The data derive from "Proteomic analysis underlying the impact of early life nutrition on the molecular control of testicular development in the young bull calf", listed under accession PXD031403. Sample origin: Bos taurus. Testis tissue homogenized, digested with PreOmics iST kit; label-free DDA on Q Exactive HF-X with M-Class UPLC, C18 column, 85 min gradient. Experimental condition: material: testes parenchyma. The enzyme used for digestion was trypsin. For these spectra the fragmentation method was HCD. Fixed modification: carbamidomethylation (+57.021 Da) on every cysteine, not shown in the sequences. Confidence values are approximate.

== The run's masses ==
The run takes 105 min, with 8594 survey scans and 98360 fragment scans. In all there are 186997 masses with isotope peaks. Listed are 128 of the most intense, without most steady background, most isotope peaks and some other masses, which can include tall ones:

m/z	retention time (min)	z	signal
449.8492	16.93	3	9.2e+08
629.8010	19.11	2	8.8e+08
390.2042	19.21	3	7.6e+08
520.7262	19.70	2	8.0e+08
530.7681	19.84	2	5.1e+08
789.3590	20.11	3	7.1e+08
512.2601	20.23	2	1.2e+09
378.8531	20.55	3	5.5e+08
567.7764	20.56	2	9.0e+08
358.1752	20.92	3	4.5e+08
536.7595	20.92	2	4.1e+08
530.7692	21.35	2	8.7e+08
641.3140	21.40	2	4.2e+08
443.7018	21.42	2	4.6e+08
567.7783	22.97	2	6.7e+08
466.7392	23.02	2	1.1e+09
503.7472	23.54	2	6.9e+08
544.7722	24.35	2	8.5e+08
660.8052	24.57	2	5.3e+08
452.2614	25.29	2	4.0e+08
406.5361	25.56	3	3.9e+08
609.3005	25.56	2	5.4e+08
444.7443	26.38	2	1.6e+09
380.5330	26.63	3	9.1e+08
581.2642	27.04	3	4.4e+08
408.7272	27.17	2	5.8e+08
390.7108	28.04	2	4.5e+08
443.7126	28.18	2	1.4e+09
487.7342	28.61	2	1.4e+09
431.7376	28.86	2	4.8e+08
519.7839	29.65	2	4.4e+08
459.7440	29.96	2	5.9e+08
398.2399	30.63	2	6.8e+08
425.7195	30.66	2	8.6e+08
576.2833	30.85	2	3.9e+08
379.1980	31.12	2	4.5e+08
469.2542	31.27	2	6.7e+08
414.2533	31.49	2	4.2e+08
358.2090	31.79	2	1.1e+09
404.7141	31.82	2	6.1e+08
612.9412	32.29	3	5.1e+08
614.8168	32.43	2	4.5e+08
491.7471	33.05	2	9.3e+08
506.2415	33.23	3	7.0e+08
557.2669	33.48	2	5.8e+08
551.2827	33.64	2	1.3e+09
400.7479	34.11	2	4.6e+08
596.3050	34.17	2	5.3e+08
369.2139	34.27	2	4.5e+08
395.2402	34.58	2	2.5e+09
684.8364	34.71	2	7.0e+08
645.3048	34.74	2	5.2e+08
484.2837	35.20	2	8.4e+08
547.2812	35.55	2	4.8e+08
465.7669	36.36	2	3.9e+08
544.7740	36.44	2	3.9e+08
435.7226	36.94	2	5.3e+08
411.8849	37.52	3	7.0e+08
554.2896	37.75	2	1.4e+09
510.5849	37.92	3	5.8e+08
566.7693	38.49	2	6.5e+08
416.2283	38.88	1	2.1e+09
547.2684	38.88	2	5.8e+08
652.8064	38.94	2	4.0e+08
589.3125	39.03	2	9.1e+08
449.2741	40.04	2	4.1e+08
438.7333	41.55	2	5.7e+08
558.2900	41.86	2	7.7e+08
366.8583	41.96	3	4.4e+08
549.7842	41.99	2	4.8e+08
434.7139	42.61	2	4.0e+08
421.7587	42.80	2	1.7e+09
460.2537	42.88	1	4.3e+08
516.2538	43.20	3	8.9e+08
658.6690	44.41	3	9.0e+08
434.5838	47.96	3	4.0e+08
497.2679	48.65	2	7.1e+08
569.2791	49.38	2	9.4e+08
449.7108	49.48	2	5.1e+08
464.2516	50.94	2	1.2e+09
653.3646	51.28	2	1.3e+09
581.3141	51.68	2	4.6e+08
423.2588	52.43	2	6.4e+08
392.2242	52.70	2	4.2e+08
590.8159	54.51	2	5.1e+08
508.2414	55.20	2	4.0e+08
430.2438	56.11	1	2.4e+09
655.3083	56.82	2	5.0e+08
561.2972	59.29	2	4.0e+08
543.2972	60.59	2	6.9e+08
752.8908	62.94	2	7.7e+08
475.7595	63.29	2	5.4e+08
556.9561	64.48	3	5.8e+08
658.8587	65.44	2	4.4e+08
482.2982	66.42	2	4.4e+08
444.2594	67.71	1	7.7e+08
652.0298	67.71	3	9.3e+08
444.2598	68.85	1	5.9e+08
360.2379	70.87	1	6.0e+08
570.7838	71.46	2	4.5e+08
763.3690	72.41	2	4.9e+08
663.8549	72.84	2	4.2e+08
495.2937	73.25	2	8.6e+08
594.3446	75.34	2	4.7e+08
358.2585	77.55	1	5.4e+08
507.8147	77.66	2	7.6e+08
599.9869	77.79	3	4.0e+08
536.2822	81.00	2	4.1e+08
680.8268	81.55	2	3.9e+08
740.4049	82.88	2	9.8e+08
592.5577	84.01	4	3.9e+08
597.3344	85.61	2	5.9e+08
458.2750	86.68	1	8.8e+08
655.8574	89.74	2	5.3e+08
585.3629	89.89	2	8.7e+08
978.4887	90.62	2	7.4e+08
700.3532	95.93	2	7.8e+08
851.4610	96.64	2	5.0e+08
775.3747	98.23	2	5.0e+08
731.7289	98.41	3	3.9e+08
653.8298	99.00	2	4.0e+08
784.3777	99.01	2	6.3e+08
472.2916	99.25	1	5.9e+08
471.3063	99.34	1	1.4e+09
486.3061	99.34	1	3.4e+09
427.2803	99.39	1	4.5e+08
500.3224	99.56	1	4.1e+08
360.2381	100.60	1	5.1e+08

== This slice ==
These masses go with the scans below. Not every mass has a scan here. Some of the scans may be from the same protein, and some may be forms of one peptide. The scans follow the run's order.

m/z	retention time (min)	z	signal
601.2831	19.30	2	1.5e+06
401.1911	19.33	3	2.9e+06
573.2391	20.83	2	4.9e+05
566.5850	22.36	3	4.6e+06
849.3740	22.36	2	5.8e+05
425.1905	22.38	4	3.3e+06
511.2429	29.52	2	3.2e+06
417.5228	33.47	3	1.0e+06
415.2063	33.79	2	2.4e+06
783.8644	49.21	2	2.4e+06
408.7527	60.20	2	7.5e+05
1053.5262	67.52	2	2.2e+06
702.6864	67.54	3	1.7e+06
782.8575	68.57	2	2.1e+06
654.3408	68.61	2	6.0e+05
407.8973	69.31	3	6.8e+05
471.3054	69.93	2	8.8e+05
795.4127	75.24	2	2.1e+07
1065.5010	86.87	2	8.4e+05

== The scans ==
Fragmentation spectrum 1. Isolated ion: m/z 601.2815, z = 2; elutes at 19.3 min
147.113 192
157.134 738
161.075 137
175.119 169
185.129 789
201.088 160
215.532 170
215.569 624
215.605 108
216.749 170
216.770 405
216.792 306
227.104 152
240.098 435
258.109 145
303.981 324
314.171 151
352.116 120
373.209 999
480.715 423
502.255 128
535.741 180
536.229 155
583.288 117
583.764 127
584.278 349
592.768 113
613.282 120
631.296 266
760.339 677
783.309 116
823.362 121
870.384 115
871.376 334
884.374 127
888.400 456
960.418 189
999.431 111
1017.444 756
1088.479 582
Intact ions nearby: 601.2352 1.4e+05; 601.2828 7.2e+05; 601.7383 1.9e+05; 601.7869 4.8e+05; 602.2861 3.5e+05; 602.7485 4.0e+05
Fragment ions: 147.113: y1, 373.209: y3, 502.255: y4, 631.296: y5, 760.339: y6, 888.400: y7, 1017.444: y8, 1088.479: y9, 185.129: b2, 314.171: b3, 613.282: y5-H2O, 870.384: y7-H2O, 871.376: y7-NH3, 999.431: y8-H2O, 535.741: y9-H2O²⁺, 536.229: y9-NH3²⁺, 157.134: a2, 592.768: p-NH3²⁺, 201.088: internal AE, 227.104: internal EP, 240.098: internal EQ-H2O, 258.109: internal EQ
Leading candidate: LAEQEEEPEK (prob. 99%)
From: TBC1 domain family member 8 (TBC1D8, F1N7K9)

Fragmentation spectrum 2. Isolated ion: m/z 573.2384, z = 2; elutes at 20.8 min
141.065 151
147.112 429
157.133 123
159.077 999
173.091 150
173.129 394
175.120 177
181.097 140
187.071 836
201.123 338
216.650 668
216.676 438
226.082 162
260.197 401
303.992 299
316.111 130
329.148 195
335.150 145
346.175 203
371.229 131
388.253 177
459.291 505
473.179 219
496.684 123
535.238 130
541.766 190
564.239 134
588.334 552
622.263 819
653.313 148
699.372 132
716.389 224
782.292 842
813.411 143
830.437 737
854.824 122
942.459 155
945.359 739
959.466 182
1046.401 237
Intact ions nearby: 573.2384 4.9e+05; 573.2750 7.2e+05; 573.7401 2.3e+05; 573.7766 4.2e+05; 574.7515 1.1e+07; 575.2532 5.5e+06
Fragment ions: 175.120: y1, 335.150: y2, 535.238: y4, 622.263: y5, 782.292: y6, 945.359: y7, 473.179: y7²⁺, 1046.401: y8, 201.123: b2, 346.175: b3-H2O, 173.129: a2, 564.239: p-H2O²⁺
Leading candidate: VTYCSAECR (prob. 99%)
From: Protein-lysine N-trimethyltransferase SMYD5 (SMYD5, A1L522)

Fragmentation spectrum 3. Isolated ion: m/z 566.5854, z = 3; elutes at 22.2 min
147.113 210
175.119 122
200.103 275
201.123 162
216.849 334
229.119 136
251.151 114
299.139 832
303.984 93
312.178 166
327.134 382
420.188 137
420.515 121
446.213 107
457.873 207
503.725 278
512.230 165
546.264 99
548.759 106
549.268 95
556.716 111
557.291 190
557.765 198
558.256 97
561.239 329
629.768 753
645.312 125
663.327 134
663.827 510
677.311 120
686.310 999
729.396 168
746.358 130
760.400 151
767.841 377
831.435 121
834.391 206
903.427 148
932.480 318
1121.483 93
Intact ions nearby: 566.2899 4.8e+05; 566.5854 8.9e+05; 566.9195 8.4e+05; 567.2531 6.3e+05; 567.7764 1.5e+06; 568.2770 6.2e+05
Fragment ions: 147.113: y1, 446.213: y8²⁺, 503.725: y9²⁺, 561.239: y10²⁺, 629.768: y11²⁺, 686.310: y12²⁺, 457.873: y12³⁺, 767.841: y13²⁺, 512.230: y13³⁺, 327.134: b2, 677.311: y12-H2O²⁺, 299.139: a2, 251.151: internal LH
Leading candidate: YYLHDDREGEGSEK (prob. 99%)
From: Thyroid hormone receptor associated protein 3 (THRAP3, A0A3Q1NI32)

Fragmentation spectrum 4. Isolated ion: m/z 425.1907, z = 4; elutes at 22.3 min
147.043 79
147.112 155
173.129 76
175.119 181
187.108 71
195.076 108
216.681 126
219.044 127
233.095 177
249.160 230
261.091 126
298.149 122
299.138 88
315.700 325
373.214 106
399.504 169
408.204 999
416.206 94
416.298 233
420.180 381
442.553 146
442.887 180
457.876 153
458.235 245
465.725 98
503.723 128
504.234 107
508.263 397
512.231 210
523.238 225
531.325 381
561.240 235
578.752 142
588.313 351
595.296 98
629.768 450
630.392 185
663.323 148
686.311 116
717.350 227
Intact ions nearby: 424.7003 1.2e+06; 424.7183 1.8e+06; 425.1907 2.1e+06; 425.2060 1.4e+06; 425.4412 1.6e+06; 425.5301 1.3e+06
Same neutral mass as scan 3, at another charge and at about the same time. The peaks in common include scan 3's y1, y9²⁺, y10²⁺, y11²⁺, y12²⁺, y12³⁺ and y13³⁺.
Fragment ions: 147.112: y1, 503.723: y9²⁺, 561.240: y10²⁺, 629.768: y11²⁺, 420.180: y11³⁺, 686.311: y12²⁺, 457.876: y12³⁺, 512.231: y13³⁺, 299.138: a2
Leading candidate: YYLHDDREGEGSEK (prob. 90%)
From: Thyroid hormone receptor associated protein 3 (THRAP3, A0A3Q1NI32)

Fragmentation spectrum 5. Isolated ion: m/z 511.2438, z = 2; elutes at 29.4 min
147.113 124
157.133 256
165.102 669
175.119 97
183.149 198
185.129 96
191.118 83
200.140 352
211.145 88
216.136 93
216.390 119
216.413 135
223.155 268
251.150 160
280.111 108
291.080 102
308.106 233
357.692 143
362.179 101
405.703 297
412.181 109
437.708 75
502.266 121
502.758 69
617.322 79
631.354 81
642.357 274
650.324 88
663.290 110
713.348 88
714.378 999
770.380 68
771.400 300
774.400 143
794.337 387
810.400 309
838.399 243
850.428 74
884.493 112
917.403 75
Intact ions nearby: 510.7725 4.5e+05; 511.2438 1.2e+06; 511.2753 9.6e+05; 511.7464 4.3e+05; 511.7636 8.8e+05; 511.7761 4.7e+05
Fragment ions: 147.113: y1, 617.322: y6, 714.378: y7, 357.692: y7²⁺, 437.708: y8²⁺, 308.106: b2, 280.111: a2, 412.181: internal PAEN
Leading candidate: FCPAENVGK (prob. 99%)
From: Mitochondrial-processing peptidase subunit alpha (PMPCA, Q0P5M8)

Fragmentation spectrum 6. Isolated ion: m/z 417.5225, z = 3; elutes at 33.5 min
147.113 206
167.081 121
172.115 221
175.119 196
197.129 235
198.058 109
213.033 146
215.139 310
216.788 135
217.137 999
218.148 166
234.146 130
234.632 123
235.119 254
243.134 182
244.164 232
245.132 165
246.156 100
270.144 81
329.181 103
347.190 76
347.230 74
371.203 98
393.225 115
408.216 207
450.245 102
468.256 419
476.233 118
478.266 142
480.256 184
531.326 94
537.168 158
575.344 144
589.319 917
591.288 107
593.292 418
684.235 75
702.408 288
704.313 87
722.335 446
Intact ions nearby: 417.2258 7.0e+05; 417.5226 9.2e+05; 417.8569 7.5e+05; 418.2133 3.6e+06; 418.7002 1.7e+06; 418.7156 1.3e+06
Fragment ions: 147.113: y1, 234.146: y2, 371.203: y3, 468.256: y4, 234.632: y4²⁺, 537.168: b4, 684.235: b5, 450.245: y4-H2O
Leading candidate: M[Oxidation]MEEFVPHSK (prob. 75%); MM[Oxidation]EEFVPHSK (prob. 25%)
Too few site-determining ions to place the modification firmly.
From: Nck-associated protein 1 (NCKAP1, A0A3Q1MWL3)

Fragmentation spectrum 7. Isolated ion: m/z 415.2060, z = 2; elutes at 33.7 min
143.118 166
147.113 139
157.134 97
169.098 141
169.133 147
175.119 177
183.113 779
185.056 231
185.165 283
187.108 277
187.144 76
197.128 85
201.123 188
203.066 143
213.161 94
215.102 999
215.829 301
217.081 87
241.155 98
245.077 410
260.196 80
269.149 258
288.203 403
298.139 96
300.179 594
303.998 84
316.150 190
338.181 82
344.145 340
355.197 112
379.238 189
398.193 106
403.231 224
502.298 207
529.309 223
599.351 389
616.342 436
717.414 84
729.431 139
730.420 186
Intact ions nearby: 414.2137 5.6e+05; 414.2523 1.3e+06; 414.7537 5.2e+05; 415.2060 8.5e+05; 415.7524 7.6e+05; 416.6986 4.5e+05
Fragment ions: 175.119: y1, 288.203: y2, 403.231: y3, 502.298: y4, 599.351: y5, 300.179: y5²⁺, 203.066: a2
Leading candidate: DDPVDLR (prob. 99%)
From: Thyroid hormone receptor associated protein 3 (THRAP3, A0A3Q1NI32)

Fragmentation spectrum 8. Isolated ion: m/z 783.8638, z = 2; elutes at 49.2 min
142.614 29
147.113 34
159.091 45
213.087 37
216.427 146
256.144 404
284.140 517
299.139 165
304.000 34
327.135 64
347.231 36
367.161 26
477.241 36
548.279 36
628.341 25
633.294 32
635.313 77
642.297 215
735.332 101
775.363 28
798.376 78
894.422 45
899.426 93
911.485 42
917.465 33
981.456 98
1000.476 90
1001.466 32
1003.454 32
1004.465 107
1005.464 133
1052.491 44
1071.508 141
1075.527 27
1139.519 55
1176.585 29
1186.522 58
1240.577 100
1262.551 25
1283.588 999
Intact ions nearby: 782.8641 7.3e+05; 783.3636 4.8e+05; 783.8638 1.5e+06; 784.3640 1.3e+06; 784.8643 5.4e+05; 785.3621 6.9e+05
Fragment ions: 477.241: y5, 548.279: y6, 635.313: y7, 798.376: y8, 899.426: y9, 1000.476: y10, 1071.508: y11, 1186.522: y12, 1283.588: y13, 642.297: y13²⁺, 735.332: y14²⁺, 284.140: b2, 633.294: y13-H2O²⁺, 256.144: a2, 213.087: internal PD, 159.091: immonium W
Leading candidate: PWPDATTYSAGSASR (prob. 99%)
From: Thyroid hormone receptor associated protein 3 (THRAP3, A0A3Q1NI32)

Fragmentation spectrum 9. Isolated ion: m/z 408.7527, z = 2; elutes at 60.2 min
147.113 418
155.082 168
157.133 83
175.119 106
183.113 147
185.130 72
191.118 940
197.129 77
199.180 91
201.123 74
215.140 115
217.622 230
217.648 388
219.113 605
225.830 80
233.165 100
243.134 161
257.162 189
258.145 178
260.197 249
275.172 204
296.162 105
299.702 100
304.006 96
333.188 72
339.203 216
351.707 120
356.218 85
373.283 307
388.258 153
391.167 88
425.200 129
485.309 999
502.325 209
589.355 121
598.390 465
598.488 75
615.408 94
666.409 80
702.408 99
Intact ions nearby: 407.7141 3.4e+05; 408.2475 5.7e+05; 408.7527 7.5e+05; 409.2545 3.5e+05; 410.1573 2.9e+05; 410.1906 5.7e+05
Fragment ions: 147.113: y1, 275.172: y2, 388.258: y3, 485.309: y4, 598.390: y5, 299.702: y5²⁺, 219.113: b2, 257.162: y2-H2O, 258.145: y2-NH3, 191.118: a2, 339.203: internal PLQ
Leading candidate: AFLPLQK (prob. 99%)
From: Protein RRP5 homolog (PDCD11, A7MB10)

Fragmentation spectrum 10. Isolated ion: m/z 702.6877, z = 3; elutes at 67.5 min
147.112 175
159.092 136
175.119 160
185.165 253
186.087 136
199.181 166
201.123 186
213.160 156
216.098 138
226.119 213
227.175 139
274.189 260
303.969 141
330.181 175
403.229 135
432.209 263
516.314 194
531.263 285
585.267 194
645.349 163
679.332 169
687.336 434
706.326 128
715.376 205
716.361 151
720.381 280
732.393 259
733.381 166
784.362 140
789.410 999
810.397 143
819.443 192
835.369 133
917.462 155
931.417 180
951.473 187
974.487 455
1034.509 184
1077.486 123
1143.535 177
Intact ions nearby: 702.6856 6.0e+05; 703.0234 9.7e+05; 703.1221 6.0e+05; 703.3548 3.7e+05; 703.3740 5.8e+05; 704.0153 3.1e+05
Fragment ions: 175.119: y1, 274.189: y2, 403.229: y3, 516.314: y4, 645.349: y5, 732.393: y6, 789.410: y7, 974.487: y9, 687.336: y14²⁺, 201.123: b2, 733.381: b7, 917.462: b9, 330.181: b3-H2O, 715.376: b7-H2O, 716.361: b7-NH3, 186.087: internal GQ, 216.098: internal NT
Leading candidate: LSFVNTAPSSGAGQGSELEVR (prob. 99%)
From: Nectin cell adhesion molecule 2 (NECTIN2, A0A3Q1MRJ9)

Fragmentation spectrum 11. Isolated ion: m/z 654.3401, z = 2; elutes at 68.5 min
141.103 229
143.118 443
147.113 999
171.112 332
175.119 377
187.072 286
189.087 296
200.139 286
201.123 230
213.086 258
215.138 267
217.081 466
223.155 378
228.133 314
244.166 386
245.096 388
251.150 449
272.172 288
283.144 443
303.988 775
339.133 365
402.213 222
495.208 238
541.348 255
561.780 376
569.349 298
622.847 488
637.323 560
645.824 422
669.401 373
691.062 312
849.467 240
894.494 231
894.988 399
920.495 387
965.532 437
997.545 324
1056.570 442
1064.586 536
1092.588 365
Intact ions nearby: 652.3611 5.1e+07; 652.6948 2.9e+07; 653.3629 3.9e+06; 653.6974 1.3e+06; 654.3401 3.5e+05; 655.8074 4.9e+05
Fragment ions: 175.119: y1, 272.172: y2, 541.348: y5, 669.401: y6, 997.545: y9, 283.144: a2, 645.824: p-NH3²⁺
Leading candidate: FYNDVQGLVPR (prob. 99%)
From: Protein RRP5 homolog (PDCD11, A7MB10)

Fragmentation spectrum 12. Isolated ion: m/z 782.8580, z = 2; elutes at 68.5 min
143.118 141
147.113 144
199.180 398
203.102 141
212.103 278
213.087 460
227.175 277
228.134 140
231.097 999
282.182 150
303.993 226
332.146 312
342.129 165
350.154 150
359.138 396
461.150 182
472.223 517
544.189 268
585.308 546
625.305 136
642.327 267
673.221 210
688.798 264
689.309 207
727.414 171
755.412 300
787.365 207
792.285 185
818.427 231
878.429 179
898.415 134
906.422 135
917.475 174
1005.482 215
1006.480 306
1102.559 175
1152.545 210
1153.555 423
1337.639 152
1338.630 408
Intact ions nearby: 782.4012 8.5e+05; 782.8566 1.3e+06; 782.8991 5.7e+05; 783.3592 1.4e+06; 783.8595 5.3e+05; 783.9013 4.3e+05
Fragment ions: 350.154: y3, 642.327: b6, 755.412: b7, 231.097: y2-H2O, 332.146: y3-H2O, 792.285: y7-H2O, 625.305: b6-NH3, 143.118: a2, 727.414: a7, 359.138: internal PNM[Oxidation], 461.150: internal SDEE, 472.223: internal IPNM[Oxidation], 585.308: internal PNM[Oxidation]LL
Leading candidate: GIPNM[Oxidation]LLSDEETET (prob. 60%); other (prob. 40%)
From: Multifunctional methyltransferase subunit TRM112-like protein (TRMT112, Q2KIA2), if the peptide is right

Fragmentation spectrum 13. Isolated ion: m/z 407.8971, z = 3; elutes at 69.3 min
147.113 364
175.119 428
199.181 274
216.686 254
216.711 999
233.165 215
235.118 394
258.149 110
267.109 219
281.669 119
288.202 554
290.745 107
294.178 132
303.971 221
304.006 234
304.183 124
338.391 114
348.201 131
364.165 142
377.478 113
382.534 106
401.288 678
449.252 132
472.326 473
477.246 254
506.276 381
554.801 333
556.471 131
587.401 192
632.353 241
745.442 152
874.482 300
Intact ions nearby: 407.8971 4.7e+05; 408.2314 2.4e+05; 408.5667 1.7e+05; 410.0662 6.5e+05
Fragment ions: 175.119: y1, 288.202: y2, 401.288: y3, 472.326: y4, 632.353: y5, 745.442: y6, 874.482: y7, 506.276: y8²⁺, 554.801: y9²⁺, 348.201: b3, 477.246: b4, 449.252: a4, 235.118: internal PH, 267.109: internal HE, 364.165: internal PHE
Leading candidate: LPHELCALIR (prob. 99%)
From: Mitochondrial-processing peptidase subunit alpha (PMPCA, Q0P5M8)

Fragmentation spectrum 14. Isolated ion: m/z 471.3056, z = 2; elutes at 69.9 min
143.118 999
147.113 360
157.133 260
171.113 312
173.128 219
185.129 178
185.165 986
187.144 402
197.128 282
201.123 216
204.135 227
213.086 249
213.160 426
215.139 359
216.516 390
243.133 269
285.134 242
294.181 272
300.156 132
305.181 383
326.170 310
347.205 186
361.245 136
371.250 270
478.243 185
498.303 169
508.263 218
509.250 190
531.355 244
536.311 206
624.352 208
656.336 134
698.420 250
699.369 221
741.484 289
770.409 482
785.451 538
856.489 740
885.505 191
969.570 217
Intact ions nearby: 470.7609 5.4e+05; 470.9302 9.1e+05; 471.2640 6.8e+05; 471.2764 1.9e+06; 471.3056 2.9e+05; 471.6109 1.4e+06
Fragment ions: 147.113: y1, 361.245: y3, 531.355: y5, 741.484: y7, 371.250: y7²⁺, 201.123: b2, 173.128: a2
Leading candidate: VTPLGLTLK (prob. 90%)
From: Protein RRP5 homolog (PDCD11, A7MB10)

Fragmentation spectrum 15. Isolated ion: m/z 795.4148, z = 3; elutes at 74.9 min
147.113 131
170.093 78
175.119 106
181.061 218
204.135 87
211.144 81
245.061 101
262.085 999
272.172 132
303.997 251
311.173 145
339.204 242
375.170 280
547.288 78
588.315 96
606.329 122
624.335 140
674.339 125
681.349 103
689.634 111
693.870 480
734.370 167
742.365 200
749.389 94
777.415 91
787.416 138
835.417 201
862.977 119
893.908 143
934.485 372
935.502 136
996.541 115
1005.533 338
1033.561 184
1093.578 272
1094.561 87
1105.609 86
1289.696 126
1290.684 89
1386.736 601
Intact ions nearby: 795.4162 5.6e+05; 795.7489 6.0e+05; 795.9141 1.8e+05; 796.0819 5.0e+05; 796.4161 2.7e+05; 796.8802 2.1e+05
Fragment ions: 147.113: y1, 1093.578: y9, 547.288: y9²⁺, 1289.696: y11, 1386.736: y12, 693.870: y12²⁺, 862.977: y15²⁺, 1005.533: y18²⁺, 262.085: b2, 375.170: b3, 588.315: y10-NH3²⁺, 749.389: y13-NH3²⁺, 996.541: y18-H2O²⁺, 245.061: b2-NH3, 311.173: b3-CH4SO, 211.144: internal LP, 339.204: internal PLQ, 624.335: internal PSTPLQ
Leading candidate: NM[Oxidation]LPSTPLQPPVPNLHEDIQK (prob. 90%)
From: Protein transport protein Sec24A (SEC24A, A6QNT8)

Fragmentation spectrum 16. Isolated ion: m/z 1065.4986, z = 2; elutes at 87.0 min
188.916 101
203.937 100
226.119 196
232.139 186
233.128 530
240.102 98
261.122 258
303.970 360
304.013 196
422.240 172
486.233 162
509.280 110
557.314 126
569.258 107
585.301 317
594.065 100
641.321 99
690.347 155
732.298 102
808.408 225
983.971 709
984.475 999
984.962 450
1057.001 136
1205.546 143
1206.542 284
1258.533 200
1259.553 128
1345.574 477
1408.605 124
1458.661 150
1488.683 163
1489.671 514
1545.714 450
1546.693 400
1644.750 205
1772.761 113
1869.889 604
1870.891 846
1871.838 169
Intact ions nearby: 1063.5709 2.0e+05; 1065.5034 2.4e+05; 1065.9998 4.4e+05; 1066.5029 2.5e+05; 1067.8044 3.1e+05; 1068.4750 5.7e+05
Fragment ions: 232.139: y2, 808.408: y6, 1258.533: y10, 1345.574: y11, 1458.661: y12, 1644.750: y14, 1869.889: y16, 983.971: y17²⁺, 261.122: b2, 486.233: b4, 585.301: b5, 233.128: a2, 226.119: internal PQ, 422.240: internal PPQV, 984.475: y17²⁺ isotope, 1870.891: y16 isotope
Leading candidate: YPPQVSISGYDDNWYIGR (prob. 99%)
From: Nectin cell adhesion molecule 2 (NECTIN2, A0A3Q1MRJ9)

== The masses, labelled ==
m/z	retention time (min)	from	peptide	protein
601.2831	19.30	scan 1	LAEQEEEPEK	TBC1D8
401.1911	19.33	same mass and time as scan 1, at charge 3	LAEQEEEPEK	TBC1D8
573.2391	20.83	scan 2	VTYCSAECR	SMYD5
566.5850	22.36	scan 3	YYLHDDREGEGSEK	THRAP3
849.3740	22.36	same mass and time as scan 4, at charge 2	YYLHDDREGEGSEK	THRAP3
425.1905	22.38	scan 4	YYLHDDREGEGSEK	THRAP3
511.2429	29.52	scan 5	FCPAENVGK	PMPCA
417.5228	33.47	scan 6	M[Oxidation]MEEFVPHSK (site uncertain)	NCKAP1
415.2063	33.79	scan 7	DDPVDLR	THRAP3
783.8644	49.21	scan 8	PWPDATTYSAGSASR	THRAP3
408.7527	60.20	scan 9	AFLPLQK	PDCD11
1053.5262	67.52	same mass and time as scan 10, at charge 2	LSFVNTAPSSGAGQGSELEVR	NECTIN2
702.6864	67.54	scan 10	LSFVNTAPSSGAGQGSELEVR	NECTIN2
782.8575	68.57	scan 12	GIPNM[Oxidation]LLSDEETET (uncertain)	TRMT112, if the peptide is right
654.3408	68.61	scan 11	FYNDVQGLVPR	PDCD11
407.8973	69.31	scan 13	LPHELCALIR	PMPCA
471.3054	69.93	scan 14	VTPLGLTLK	PDCD11
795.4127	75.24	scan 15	NM[Oxidation]LPSTPLQPPVPNLHEDIQK	SEC24A
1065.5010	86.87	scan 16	YPPQVSISGYDDNWYIGR	NECTIN2

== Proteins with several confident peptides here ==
- Scans 3, 4, 7 and 8: 3 peptides of Thyroid hormone receptor associated protein 3 (THRAP3, A0A3Q1NI32). These scans cover residues 222-236, 716-722 and 883-896 of its 958 residues.
- Scans 5 and 13: 2 peptides of Mitochondrial-processing peptidase subunit alpha (PMPCA, Q0P5M8). These scans cover residues 224-232 and 461-470 of its 525 residues.
- Scans 9, 11 and 14: 3 peptides of Protein RRP5 homolog (PDCD11, A7MB10). These scans cover residues 213-219, 291-299 and 561-571 of its 1874 residues.
- Scans 10 and 16: 2 peptides of Nectin cell adhesion molecule 2 (NECTIN2, A0A3Q1MRJ9). These scans cover residues 104-124 and 262-279 of its 539 residues.